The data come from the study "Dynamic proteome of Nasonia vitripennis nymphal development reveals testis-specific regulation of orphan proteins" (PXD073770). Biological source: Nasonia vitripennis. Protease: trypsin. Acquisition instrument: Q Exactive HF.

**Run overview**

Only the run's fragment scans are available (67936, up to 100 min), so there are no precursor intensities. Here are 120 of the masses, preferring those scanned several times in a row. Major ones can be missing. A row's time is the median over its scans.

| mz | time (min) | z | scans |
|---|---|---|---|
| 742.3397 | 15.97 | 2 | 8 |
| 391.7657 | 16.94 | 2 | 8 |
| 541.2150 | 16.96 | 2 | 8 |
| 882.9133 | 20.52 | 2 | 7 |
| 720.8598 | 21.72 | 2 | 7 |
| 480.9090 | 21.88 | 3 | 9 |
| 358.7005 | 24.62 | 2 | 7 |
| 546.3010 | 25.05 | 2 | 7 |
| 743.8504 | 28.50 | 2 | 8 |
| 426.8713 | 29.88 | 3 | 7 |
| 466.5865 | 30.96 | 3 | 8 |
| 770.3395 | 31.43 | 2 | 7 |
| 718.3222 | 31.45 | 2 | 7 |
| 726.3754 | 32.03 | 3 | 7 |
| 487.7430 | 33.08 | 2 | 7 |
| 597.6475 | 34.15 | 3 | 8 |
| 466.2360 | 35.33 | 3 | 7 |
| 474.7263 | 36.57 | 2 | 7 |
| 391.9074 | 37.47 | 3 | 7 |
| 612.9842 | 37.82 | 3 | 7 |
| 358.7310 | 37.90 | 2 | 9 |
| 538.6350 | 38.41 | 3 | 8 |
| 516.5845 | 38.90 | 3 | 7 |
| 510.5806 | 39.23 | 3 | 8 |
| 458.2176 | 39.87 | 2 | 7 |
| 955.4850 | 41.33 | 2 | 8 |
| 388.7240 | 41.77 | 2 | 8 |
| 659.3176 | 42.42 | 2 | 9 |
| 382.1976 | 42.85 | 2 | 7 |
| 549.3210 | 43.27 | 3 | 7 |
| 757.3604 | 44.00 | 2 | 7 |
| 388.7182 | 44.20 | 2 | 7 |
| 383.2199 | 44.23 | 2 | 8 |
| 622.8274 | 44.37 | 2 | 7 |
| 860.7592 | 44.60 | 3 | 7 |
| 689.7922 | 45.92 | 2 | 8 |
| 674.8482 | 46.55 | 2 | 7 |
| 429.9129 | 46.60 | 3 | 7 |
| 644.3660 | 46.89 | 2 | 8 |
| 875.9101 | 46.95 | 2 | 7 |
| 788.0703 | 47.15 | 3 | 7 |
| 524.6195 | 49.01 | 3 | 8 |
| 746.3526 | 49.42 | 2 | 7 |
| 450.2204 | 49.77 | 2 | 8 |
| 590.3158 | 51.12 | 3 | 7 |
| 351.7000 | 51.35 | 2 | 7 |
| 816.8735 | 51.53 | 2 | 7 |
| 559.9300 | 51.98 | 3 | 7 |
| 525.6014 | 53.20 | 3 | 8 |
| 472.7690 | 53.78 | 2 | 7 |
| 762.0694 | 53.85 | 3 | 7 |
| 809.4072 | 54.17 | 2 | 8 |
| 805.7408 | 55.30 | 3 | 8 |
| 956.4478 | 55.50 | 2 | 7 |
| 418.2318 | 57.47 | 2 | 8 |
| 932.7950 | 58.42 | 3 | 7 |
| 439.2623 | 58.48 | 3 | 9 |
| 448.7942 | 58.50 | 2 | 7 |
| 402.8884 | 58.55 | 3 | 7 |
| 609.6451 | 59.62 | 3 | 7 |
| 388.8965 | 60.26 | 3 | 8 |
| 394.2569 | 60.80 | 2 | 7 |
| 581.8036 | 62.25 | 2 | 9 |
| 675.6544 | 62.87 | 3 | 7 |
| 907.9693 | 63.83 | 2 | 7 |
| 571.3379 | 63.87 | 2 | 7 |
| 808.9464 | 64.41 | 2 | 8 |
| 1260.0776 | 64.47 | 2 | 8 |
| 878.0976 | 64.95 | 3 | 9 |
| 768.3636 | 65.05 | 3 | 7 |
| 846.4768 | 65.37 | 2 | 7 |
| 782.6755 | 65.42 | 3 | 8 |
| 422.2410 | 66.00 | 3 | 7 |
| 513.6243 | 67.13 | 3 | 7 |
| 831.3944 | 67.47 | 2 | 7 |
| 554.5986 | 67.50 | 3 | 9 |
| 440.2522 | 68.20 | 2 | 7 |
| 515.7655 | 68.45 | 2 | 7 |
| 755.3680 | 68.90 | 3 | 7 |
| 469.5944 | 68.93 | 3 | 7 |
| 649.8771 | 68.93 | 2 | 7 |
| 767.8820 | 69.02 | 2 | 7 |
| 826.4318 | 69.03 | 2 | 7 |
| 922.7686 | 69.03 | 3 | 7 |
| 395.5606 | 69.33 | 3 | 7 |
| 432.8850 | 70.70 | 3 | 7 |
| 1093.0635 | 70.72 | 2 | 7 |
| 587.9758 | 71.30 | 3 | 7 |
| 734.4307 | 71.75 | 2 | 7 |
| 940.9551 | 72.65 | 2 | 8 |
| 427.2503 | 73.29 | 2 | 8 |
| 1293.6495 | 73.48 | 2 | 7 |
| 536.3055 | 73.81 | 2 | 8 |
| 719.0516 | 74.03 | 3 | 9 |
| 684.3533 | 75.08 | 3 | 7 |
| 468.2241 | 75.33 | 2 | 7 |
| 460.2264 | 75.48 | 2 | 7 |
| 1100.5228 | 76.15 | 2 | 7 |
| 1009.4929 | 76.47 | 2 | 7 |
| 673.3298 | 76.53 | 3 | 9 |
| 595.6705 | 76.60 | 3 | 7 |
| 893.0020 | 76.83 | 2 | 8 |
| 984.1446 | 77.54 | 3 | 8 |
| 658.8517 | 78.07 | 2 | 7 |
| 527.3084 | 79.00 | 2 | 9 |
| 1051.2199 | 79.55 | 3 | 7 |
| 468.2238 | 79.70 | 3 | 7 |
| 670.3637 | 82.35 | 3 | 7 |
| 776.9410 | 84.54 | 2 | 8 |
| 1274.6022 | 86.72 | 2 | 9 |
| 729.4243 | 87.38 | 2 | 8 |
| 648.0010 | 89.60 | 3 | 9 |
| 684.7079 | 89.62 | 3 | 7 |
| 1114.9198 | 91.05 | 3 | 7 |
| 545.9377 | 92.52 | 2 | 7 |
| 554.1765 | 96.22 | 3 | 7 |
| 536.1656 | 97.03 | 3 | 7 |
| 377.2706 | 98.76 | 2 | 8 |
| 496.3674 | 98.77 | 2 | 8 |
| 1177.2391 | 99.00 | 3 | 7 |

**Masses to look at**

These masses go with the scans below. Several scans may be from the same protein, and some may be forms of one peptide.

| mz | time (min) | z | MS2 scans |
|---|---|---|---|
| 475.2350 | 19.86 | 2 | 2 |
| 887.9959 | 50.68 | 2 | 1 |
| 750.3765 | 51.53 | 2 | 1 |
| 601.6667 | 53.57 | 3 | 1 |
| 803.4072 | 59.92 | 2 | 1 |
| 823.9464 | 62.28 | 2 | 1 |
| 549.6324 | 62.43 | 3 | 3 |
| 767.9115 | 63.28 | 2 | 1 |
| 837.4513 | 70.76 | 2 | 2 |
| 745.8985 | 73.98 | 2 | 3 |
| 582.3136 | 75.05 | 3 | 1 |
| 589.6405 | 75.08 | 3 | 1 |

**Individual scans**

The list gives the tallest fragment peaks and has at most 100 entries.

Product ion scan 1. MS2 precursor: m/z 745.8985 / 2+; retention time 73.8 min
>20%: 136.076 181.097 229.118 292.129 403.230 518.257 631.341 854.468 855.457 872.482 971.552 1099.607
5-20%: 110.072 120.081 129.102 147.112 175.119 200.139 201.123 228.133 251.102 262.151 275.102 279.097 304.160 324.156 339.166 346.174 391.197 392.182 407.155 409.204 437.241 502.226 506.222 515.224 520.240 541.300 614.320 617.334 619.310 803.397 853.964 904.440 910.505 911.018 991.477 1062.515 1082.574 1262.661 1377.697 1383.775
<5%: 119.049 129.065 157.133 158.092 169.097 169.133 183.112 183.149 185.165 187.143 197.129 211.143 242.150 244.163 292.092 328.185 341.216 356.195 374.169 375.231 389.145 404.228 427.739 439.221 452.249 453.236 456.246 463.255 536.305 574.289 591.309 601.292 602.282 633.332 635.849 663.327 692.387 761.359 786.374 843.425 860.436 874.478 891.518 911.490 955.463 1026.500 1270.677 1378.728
Best hit: LDYQVQILDVER (99%)
From: ATP synthase subunit b (100124008, A0A7M6UW33)
Ion assignments:
136.076	imm. Y
158.092	y1-NH3
175.119	y1
200.139	QV-CO internal
201.123	a2
228.133	QV internal
229.118	b2
242.150	QI internal
251.102	DY-CO internal
279.097	DY internal
292.129	YQ internal
304.160	y2
328.185	LDV internal
341.216	VQI internal
356.195	QVQ internal
374.169	b3-H2O
391.197	YQV internal
392.182	b3
403.230	y3
407.155	DYQ internal
427.739	y7-H2O++
502.226	b4-H2O
506.222	DYQV internal
518.257	y4
520.240	b4
541.300	y9-H2O++
591.309	a5
601.292	b5-H2O
602.282	b5-NH3
614.320	y5-NH3
619.310	b5
631.341	y5
843.425	b7-NH3
854.468	y7-H2O
855.457	y7-NH3
872.482	y7
971.552	y8
1082.574	y9-NH3
1099.607	y9
1377.697	y11

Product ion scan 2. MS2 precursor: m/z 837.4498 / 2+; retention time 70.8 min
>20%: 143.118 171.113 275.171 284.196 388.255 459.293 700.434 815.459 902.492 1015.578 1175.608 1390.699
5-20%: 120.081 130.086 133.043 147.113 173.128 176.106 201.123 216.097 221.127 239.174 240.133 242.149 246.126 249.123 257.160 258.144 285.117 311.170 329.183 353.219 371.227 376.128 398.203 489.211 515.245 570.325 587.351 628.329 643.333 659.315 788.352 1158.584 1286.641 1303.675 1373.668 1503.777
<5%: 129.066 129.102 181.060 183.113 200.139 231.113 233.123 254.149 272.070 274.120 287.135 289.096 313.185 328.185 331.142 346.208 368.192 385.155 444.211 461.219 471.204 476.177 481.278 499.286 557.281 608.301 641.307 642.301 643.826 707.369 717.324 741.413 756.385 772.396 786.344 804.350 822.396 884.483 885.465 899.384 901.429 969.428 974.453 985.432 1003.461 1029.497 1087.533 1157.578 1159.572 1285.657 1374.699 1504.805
Best hit: AVLSQC[+57.0215]ISDLQALQK (99%)
From: ATP synthase subunit b (100124008, A0A7M6UW33)
Ion assignments:
129.102	y1-H2O
130.086	y1-NH3
133.043	imm. C(cam)
143.118	a2
147.113	y1
171.113	b2
173.128	LS-CO internal
183.113	LS-H2O internal
201.123	LS internal
216.097	SQ internal
242.149	LQ internal
246.126	C[+57.0215]I-CO internal
257.160	y2-H2O
258.144	y2-NH3
274.120	C[+57.0215]I internal
275.171	y2
284.196	b3
289.096	QC[+57.0215] internal
311.170	LSQ-H2O internal
313.185	LQA internal
329.183	LSQ internal
353.219	b4-H2O
371.227	b4
376.128	SQC[+57.0215] internal
388.255	y3
444.211	SDLQ internal
459.293	y4
476.177	C[+57.0215]ISD internal
481.278	b5-H2O
489.211	LSQC[+57.0215] internal
499.286	b5
570.325	y5-NH3
587.351	y5
641.307	b6-H2O
643.333	y11-H2O++
643.826	y11-NH3++
659.315	b6
700.434	y6
772.396	b7
815.459	y7
884.483	y8-H2O
885.465	y8-NH3
902.492	y8
974.453	b9
1015.578	y9
1087.533	b10
1158.584	y10-NH3
1175.608	y10
1285.657	y11-H2O
1286.641	b12
1303.675	y11
1373.668	y12-NH3
1390.699	y12
1503.777	y13

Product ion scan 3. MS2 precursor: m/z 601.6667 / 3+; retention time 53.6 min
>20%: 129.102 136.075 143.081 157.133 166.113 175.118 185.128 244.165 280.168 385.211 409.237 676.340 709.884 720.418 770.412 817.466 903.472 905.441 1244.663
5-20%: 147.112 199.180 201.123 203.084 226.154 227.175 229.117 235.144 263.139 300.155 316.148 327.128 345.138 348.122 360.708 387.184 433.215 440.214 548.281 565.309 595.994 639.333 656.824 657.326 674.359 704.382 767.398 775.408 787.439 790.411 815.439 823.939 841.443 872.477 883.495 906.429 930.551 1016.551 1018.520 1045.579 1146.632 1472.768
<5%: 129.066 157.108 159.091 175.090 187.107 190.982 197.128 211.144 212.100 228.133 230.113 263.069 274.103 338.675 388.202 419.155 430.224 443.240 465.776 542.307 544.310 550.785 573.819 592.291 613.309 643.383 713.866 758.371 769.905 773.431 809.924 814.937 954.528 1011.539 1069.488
Best hit: RLDYQVQILDVERR (99%)
From: ATP synthase subunit b (100124008, A0A7M6UW33)
Ion assignments:
136.075	imm. Y
157.108	y1-H2O
166.113	y2++
175.118	y1
280.168	y4++
338.675	b5++
388.202	b6++
443.240	y3-NH3
542.307	y4-NH3
548.281	b4
595.994	precursor-NH3+++
657.326	y5-NH3
674.359	y5
676.340	b5
709.884	y11++
767.398	y12++
770.412	y6-NH3
775.408	b6
787.439	y6
814.937	b13++
815.439	y13-NH3++
823.939	y13++
883.495	y7-NH3
903.472	b7
1016.551	b8
1244.663	b10
1472.768	b12
Apparently also in the isolation window: AASDIAMTDLPPTHPIR (3+), giving b2 143.081, b3 230.113, b4 345.138, y7 817.466, y8 930.551, y9 1045.579

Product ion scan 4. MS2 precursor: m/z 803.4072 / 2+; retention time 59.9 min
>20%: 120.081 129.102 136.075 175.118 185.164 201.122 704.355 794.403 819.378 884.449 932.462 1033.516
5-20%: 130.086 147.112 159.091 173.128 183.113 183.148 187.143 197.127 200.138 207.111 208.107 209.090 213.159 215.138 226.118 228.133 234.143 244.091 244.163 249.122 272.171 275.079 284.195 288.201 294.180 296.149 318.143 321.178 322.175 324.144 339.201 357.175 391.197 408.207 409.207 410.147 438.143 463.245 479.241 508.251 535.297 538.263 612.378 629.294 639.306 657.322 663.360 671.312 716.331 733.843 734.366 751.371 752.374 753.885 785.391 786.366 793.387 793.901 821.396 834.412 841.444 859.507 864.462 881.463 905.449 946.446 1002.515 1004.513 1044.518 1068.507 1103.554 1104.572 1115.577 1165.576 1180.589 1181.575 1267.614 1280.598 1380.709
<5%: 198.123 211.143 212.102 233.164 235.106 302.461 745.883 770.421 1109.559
Best hit: QPISFTIDPQASSSK (99%)
From: Calponin-homology (CH) domain-containing protein (A0A7M7QX94)
Ion assignments:
120.081	imm. F
129.102	y1-H2O
130.086	y1-NH3
147.112	y1
173.128	IS-CO internal
183.113	IS-H2O internal
183.148	PI-CO internal
187.143	TI-CO internal
197.127	TI-H2O internal
198.123	a2
201.122	IS internal
207.111	SF-CO internal
208.107	b2-H2O
209.090	b2-NH3
211.143	PI internal
215.138	TI internal
226.118	b2
234.143	y2
235.106	SF internal
249.122	FT internal
321.178	y3
322.175	b3-NH3
339.201	b3
408.207	y4
409.207	b4-NH3
479.241	y5
508.251	y10-H2O++
657.322	b6-NH3
704.355	y7
770.421	b7-NH3
794.403	precursor-H2O++
819.378	y8
884.449	b8-H2O
932.462	y9
1033.516	y10
1109.559	b10-H2O
1180.589	y11
1181.575	b11-NH3
1267.614	y12
1380.709	y13

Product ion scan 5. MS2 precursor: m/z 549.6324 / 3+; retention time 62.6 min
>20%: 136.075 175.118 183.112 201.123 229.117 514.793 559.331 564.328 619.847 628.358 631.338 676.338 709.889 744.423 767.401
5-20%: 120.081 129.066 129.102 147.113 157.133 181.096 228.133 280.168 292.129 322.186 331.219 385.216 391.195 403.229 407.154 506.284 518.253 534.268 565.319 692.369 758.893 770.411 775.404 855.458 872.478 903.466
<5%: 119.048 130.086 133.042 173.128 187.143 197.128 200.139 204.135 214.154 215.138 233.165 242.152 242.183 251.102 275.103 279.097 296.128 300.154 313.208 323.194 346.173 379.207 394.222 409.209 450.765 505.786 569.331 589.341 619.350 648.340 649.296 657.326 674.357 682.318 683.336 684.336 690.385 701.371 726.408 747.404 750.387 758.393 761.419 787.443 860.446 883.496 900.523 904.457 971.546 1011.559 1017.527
Compared with scan 1, this peptide measures about 156.09 Da heavier. Recurring here: scan 1's b2 and y1. Moved by the same mass: scan 1's y3 to 559.331 (y4 here), y4 to 674.357 (y5 here), y5 to 787.443 (y6 here).
Best hit: LDYQVQILDVERR (99%)
From: ATP synthase subunit b (100124008, A0A7M6UW33)
Ion assignments:
136.075	imm. Y
175.118	y1
200.139	QV-CO internal
201.123	a2
228.133	QV internal
229.117	b2
251.102	DY-CO internal
279.097	DY internal
280.168	y4++
292.129	YQ internal
313.208	y2-H2O
331.219	y2
385.216	y6-H2O++
391.195	YQV internal
394.222	y6++
407.154	DYQ internal
450.765	y7++
505.786	y8-H2O++
506.284	y8-NH3++
514.793	y8++
559.331	y4
564.328	y9++
619.350	y10-H2O++
619.847	y10-NH3++
628.358	y10++
657.326	y5-NH3
674.357	y5
701.371	y11-NH3++
709.889	y11++
758.393	y12-H2O++
758.893	y12-NH3++
767.401	y12++
770.411	y6-NH3
787.443	y6
860.446	b7
883.496	y7-NH3
900.523	y7
1011.559	y8-NH3

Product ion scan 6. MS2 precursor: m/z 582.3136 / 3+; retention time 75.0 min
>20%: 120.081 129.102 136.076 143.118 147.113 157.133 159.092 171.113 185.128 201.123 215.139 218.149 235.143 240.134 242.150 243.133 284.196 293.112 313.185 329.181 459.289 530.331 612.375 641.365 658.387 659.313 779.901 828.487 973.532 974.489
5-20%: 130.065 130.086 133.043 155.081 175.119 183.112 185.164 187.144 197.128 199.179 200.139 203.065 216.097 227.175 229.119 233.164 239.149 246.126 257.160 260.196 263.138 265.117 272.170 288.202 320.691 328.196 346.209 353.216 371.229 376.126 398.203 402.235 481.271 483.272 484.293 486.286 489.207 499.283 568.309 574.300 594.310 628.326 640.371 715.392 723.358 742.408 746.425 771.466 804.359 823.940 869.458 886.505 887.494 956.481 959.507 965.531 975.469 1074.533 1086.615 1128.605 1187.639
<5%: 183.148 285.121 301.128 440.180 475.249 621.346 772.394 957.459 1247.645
Compared with scan 2, the neutral mass is about 71.03 Da heavier. The peaks in common include scan 2's b2, b3, b4, b5, b6 and b7. Moved by the same mass: scan 2's y1 to 218.149 (y2 here), y2 to 346.209 (y3 here), y3 to 459.289 (y4 here), y4 to 530.331 (y5 here), y5 to 658.387 (y6 here).
Best hit: AVLSQC[+57.0215]ISDLQALQKA (99%)
From: ATP synthase subunit b (100124008, A0A7M6UW33)
Ion assignments:
133.043	imm. C(cam)
143.118	a2
171.113	b2
200.139	y2-H2O
201.123	y2-NH3
218.149	y2
257.160	y5-NH3++
284.196	b3
313.185	LQA internal
328.196	y3-H2O
329.181	y3-NH3
346.209	y3
353.216	b4-H2O
371.229	b4
376.126	SQC[+57.0215] internal
459.289	y4
481.271	b5-H2O
499.283	b5
530.331	y5
641.365	y6-NH3
658.387	y6
659.313	b6
771.466	y7
772.394	b7
869.458	y8-NH3
886.505	y8
973.532	y9
1086.615	y10

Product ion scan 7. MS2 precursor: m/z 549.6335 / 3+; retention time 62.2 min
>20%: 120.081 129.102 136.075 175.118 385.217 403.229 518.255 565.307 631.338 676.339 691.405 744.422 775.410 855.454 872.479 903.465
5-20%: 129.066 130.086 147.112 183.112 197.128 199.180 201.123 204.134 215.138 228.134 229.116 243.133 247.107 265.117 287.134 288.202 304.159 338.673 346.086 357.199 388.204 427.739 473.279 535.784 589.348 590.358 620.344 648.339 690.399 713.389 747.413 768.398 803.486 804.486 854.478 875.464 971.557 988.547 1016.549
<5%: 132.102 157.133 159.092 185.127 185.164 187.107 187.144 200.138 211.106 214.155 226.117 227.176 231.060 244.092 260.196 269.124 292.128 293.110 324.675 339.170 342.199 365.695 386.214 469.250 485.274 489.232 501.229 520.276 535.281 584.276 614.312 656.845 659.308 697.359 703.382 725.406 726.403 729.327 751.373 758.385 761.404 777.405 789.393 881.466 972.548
Compared with scan 1, this peptide measures about 156.10 Da heavier. The peaks in common include scan 1's y1, y2, y3, y4, y5, y7 and y8. Moved by the same mass: scan 1's b2 to 385.217 (b3 here), b4 to 676.339 (b5 here), b5 to 775.410 (b6 here).
Best hit: RLDYQVQILDVER (99%)
From: ATP synthase subunit b (100124008, A0A7M6UW33)
Ion assignments:
136.075	imm. Y
175.118	y1
199.180	IL-CO internal
200.138	QV-CO internal
201.123	LD-CO internal
227.176	IL internal
228.134	QV internal
229.116	LD internal
287.134	y2-NH3
292.128	YQ internal
304.159	y2
338.673	b5++
342.199	ILD internal
385.217	b3
388.204	b6++
403.229	y3
427.739	y7-H2O++
501.229	y4-NH3
518.255	y4
614.312	y5-NH3
631.338	y5
648.339	a5
659.308	b5-NH3
676.339	b5
744.422	y6
747.413	a6
758.385	b6-NH3
775.410	b6
854.478	y7-H2O
855.454	y7-NH3
872.479	y7
875.464	a7
903.465	b7
971.557	y8
988.547	a8
1016.549	b8

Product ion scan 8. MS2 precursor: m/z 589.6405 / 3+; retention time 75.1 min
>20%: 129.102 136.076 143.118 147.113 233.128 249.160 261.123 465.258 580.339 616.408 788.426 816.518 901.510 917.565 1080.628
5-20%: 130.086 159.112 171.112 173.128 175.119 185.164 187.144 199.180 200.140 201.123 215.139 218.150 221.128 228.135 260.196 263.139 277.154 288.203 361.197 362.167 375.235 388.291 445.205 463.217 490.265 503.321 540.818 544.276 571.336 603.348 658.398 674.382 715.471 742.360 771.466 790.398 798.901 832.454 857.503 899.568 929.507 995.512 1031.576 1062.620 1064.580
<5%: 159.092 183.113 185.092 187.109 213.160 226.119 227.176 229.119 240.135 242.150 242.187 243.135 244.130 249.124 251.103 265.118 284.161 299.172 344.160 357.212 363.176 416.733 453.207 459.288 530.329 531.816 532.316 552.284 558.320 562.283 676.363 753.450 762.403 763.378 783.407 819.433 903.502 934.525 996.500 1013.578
Best hit: AVLSQC[+57.0215]ISDLQALQKA with a sodium ion in place of a proton (+21.982 Da); the site is not settled (40%)
From: ATP synthase subunit b (100124008, A0A7M6UW33), if the peptide is right
Ion assignments:
143.118	a2
171.112	b2
200.140	y2-H2O
201.123	y2-NH3
218.150	y2
459.288	y4
530.329	y5
658.398	y6
742.360	y13++
771.466	y7
790.398	y14-NH3++
798.901	y14++
995.512	y9

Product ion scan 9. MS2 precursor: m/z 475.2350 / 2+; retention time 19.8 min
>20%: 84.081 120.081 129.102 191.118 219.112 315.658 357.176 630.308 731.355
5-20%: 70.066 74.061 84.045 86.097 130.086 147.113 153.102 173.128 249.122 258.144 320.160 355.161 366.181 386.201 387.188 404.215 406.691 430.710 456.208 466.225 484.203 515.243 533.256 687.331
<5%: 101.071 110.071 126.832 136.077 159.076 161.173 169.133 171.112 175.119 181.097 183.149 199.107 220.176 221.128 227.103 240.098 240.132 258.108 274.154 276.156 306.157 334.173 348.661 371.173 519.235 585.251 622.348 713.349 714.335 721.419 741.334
Best hit: AFTPEQEK (99%)
From: ATP synthase subunit b (100124008, A0A7M6UW33)
Ion assignments:
70.066	imm. P
74.061	imm. T
84.045	imm. E-H2O
84.081	imm. K-NH3
101.071	imm. Q
120.081	imm. F
129.102	y1-H2O
130.086	y1-NH3
147.113	y1
171.112	TP-CO internal
181.097	TP-H2O internal
191.118	a2
199.107	TP internal
219.112	b2
221.128	FT-CO internal
227.103	PE internal
240.098	EQ-H2O internal
249.122	FT internal
258.108	EQ internal
258.144	y2-H2O
276.156	y2
315.658	y5++
320.160	b3
355.161	PEQ internal
357.176	y6-H2O++
366.181	y6++
386.201	y3-H2O
387.188	y3-NH3
404.215	y3
430.710	y7-H2O++
456.208	TPEQ internal
466.225	precursor-H2O++
484.203	PEQE internal
515.243	y4-H2O
533.256	y4
630.308	y5
713.349	y6-H2O
714.335	y6-NH3
731.355	y6

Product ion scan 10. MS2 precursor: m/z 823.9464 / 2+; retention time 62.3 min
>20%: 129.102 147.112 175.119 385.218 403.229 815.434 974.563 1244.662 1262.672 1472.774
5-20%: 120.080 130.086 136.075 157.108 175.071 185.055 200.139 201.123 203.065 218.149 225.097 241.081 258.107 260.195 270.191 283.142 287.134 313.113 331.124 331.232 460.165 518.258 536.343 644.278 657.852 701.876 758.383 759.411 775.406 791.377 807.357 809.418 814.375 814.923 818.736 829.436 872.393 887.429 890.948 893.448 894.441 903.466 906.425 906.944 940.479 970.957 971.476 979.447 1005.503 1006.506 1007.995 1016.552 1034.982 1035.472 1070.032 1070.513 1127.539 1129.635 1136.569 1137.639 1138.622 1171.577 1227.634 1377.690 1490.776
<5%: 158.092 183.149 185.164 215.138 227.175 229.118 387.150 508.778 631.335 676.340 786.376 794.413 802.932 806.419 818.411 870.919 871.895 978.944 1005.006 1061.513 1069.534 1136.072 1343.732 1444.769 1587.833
Same neutral mass as scan 7, at another charge and at about the same time. Shared peaks include that scan's b5, b6, b7, b8, y1, y3, y4 and y5.
Best hit: RLDYQVQILDVER (99%)
From: ATP synthase subunit b (100124008, A0A7M6UW33)
Ion assignments:
136.075	imm. Y
157.108	y1-H2O
158.092	y1-NH3
175.119	y1
201.123	LD-CO internal
227.175	IL internal
229.118	LD internal
270.191	b2
287.134	y2-NH3
385.218	b3
403.229	y3
508.778	b8++
518.258	y4
631.335	y5
676.340	b5
758.383	b6-NH3
775.406	b6
815.434	precursor-NH3++
903.466	b7
1016.552	b8
1129.635	b9
1227.634	b10-NH3
1244.662	b10
1262.672	y10
1343.732	b11
1377.690	y11
1444.769	a12
1472.774	b12
1490.776	y12

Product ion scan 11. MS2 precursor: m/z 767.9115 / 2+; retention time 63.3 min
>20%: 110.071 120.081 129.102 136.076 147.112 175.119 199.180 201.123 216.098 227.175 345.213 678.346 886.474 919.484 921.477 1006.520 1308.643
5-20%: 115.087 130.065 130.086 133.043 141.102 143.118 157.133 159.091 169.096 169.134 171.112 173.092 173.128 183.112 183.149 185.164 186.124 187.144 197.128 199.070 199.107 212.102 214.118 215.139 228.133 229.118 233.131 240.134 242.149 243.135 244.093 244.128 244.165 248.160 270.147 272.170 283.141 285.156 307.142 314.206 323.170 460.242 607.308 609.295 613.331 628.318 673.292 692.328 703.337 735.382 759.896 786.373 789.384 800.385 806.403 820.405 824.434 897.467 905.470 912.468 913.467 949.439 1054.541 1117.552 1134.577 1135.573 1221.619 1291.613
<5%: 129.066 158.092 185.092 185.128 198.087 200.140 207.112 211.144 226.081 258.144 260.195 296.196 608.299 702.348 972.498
Best hit: IISSQSLQAFDPTK (99%)
From: Calponin-homology (CH) domain-containing protein (A0A7M7QX94)
Ion assignments:
120.081	imm. F
129.102	y1-H2O
130.086	y1-NH3
147.112	y1
199.180	a2
227.175	b2
248.160	y2
296.196	b3-H2O
314.206	b3
345.213	y3
460.242	y4
607.308	y5
678.346	y6
789.384	y7-NH3
806.403	y7
919.484	y8
1006.520	y9
1117.552	y10-NH3
1134.577	y10
1135.573	y10 iso1
1221.619	y11
1291.613	y12-NH3
1308.643	y12

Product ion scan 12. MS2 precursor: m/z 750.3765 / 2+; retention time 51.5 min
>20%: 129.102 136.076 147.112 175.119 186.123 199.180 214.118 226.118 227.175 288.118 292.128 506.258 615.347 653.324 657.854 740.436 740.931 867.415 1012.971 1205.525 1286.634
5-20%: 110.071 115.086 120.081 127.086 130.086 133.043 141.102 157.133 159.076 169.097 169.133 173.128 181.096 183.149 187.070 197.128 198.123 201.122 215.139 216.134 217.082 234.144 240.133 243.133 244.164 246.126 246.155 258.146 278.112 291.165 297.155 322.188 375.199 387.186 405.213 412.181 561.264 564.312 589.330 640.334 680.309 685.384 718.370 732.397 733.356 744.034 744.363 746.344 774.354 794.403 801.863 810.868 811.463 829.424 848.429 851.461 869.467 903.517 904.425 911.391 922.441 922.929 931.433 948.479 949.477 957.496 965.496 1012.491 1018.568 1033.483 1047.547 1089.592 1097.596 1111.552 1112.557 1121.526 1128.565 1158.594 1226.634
Best hit: NVGTYNVVFSQGSK (99%)
From: Calponin-homology (CH) domain-containing protein (A0A7M7QX94)
Ion assignments:
120.081	imm. F
129.102	y1-H2O
130.086	y1-NH3
136.076	imm. Y
147.112	y1
186.123	a2
214.118	b2
216.134	y2-H2O
234.144	y2
240.133	VGT-H2O internal
258.146	VGT internal
291.165	y3
506.258	y5
653.324	y6
829.424	b8-H2O
851.461	y8
948.479	y9-NH3
949.477	y9-NH3 iso1
965.496	y9
1128.565	y10
1286.634	y12
Apparently also in the isolation window: ILYQLETGKGDEGEETIEAR (3+), giving y1 175.119, b2 227.175, y2 246.155, y3 375.199, y5 589.330, y6 718.370, y9 1033.483, y11 1205.525

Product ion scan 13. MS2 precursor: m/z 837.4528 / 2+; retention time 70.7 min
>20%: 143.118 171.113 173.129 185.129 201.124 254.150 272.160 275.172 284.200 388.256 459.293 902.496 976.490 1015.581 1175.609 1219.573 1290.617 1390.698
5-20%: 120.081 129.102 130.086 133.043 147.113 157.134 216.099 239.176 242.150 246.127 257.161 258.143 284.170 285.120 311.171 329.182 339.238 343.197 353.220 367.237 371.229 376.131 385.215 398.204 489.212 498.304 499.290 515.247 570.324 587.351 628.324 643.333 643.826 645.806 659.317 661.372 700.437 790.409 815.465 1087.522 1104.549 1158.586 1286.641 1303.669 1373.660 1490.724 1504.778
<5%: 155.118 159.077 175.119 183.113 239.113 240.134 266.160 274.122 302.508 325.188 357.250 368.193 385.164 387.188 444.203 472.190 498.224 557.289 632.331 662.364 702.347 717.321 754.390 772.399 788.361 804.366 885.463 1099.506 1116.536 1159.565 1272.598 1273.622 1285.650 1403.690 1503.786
The same precursor as scan 2 and at about the same time. Shared peaks include that scan's y6, y7, y8, y9, y10, y11, y12 and y13.
Best hit: AVLSQC[+57.0215]ISDLQALQK (90%)
From: ATP synthase subunit b (100124008, A0A7M6UW33)
Ion assignments:
129.102	y1-H2O
130.086	y1-NH3
133.043	imm. C(cam)
143.118	a2
147.113	y1
171.113	b2
173.129	LS-CO internal
183.113	LS-H2O internal
201.124	LS internal
216.099	SQ internal
242.150	LQ internal
246.127	C[+57.0215]I-CO internal
257.161	y2-H2O
258.143	y2-NH3
274.122	C[+57.0215]I internal
275.172	y2
284.200	b3
311.171	LSQ-H2O internal
329.182	LSQ internal
353.220	b4-H2O
371.229	b4
376.131	SQC[+57.0215] internal
388.256	y3
459.293	y4
489.212	LSQC[+57.0215] internal
499.290	b5
570.324	y5-NH3
587.351	y5
643.333	y11-H2O++
643.826	y11-NH3++
659.317	b6
700.437	y6
754.390	b7-H2O
772.399	b7
815.465	y7
885.463	y8-NH3
902.496	y8
1015.581	y9
1158.586	y10-NH3
1175.609	y10
1285.650	y11-H2O
1286.641	b12
1303.669	y11
1390.698	y12
1503.786	y13
1504.778	y13 iso1
Apparently also in the isolation window: LASIADQWEYLTHK (2+), giving b2 185.129, b3 272.160, y2 284.170, y4 498.304, y5 661.372, y6 790.409, y7 976.490, y8 1104.549, y9 1219.573, y10 1290.617, y11 1403.690, y12 1490.724

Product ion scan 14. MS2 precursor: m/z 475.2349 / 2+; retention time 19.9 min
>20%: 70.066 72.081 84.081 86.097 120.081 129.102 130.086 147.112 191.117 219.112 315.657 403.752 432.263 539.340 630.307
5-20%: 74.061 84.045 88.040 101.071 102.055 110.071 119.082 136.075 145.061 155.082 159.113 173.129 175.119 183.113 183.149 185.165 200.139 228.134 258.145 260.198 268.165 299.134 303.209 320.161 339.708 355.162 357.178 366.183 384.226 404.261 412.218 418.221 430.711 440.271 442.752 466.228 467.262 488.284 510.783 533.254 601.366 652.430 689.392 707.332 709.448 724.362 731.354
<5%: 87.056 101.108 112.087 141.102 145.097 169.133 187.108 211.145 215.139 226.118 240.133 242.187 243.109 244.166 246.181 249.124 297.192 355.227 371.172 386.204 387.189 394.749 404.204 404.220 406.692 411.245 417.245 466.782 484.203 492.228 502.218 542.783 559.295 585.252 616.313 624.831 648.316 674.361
The same precursor as scan 9 and at about the same time. The peaks in common include that scan's b2, b3, y1, y4, y5, y5++, y6 and y6++.
Best hit: AFTPEQEK (95%)
From: ATP synthase subunit b (100124008, A0A7M6UW33)
Ion assignments:
70.066	imm. P
74.061	imm. T
84.045	imm. E-H2O
84.081	imm. K-NH3
101.071	imm. Q
101.108	imm. K
102.055	imm. E
120.081	imm. F
129.102	y1-H2O
130.086	y1-NH3
147.112	y1
191.117	a2
219.112	b2
258.145	y2-H2O
315.657	y5++
320.161	b3
355.162	PEQ internal
357.178	y6-H2O++
366.183	y6++
386.204	y3-H2O
387.189	y3-NH3
430.711	y7-H2O++
466.228	precursor-H2O++
484.203	PEQE internal
533.254	y4
630.307	y5
731.354	y6

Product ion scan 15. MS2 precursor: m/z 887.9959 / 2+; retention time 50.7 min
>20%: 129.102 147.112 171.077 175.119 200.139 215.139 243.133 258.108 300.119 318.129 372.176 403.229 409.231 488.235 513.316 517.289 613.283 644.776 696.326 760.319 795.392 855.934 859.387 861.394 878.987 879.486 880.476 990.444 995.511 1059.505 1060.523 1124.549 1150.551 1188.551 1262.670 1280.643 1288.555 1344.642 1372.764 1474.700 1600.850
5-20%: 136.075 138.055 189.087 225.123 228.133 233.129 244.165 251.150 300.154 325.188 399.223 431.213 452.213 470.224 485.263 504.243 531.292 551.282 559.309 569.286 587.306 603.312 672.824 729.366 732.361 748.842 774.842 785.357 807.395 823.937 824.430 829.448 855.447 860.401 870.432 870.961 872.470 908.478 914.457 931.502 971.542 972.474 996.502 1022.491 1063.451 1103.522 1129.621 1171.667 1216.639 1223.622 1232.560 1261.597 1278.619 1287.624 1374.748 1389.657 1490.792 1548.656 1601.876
Relative to scan 7, this peptide measures about 128.10 Da heavier. Shared peaks include scan 7's y1, y3, y7 and y8. Shifted by that mass: scan 7's b3 to 513.316 (b4 here).
Best hit: KRLDYQVQILDVER (99%)
From: ATP synthase subunit b (100124008, A0A7M6UW33)
Ion assignments:
136.075	imm. Y
175.119	y1
403.229	y3
513.316	b4
823.937	y13++
855.447	y7-NH3
872.470	y7
878.987	precursor-H2O++
879.486	precursor-NH3++
971.542	y8
1262.670	y10
1372.764	b11
1490.792	y12
1600.850	b13
Apparently also in the isolation window: ADALQQGASQFEQQAGK (2+), giving y1 147.112, b3 258.108, y5 531.292, y7 807.395, y9 1022.491, y11 1150.551

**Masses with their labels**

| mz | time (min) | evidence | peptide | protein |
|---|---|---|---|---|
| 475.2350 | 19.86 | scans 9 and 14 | AFTPEQEK | ATP synthase subunit b (A0A7M6UW33) |
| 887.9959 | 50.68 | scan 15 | KRLDYQVQILDVER | ATP synthase subunit b (A0A7M6UW33) |
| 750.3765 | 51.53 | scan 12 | NVGTYNVVFSQGSK | Calponin-homology (CH) domain-containing protein (A0A7M7QX94) |
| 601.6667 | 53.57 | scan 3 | RLDYQVQILDVERR | ATP synthase subunit b (A0A7M6UW33) |
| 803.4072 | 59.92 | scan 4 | QPISFTIDPQASSSK | Calponin-homology (CH) domain-containing protein (A0A7M7QX94) |
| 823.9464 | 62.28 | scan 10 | RLDYQVQILDVER | ATP synthase subunit b (A0A7M6UW33) |
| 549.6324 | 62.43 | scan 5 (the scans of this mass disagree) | LDYQVQILDVERR | ATP synthase subunit b (A0A7M6UW33) |
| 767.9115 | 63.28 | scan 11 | IISSQSLQAFDPTK | Calponin-homology (CH) domain-containing protein (A0A7M7QX94) |
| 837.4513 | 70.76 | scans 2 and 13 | AVLSQC[+57.0215]ISDLQALQK | ATP synthase subunit b (A0A7M6UW33) |
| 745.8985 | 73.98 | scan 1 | LDYQVQILDVER | ATP synthase subunit b (A0A7M6UW33) |
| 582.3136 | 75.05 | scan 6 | AVLSQC[+57.0215]ISDLQALQKA | ATP synthase subunit b (A0A7M6UW33) |
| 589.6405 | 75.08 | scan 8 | AVLSQC[+57.0215]ISDLQALQKA with a sodium ion in place of a proton (+21.982 Da) (unlocalised) (only a guess) | ATP synthase subunit b (A0A7M6UW33), if the peptide is right |

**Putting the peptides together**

- Scans 1, 2, 3, 5, 6, 7, 9, 10, 13, 14 and 15: 8 peptides of ATP synthase subunit b (100124008, A0A7M6UW33). These scans cover residues 184-198 and 215-238 of its 238 residues. Scan 8 may belong here too.
- Scans 4, 11 and 12: 3 peptides of Calponin-homology (CH) domain-containing protein (A0A7M7QX94). These scans cover residues 1856-1870 and 2077-2104 of its 2882 residues.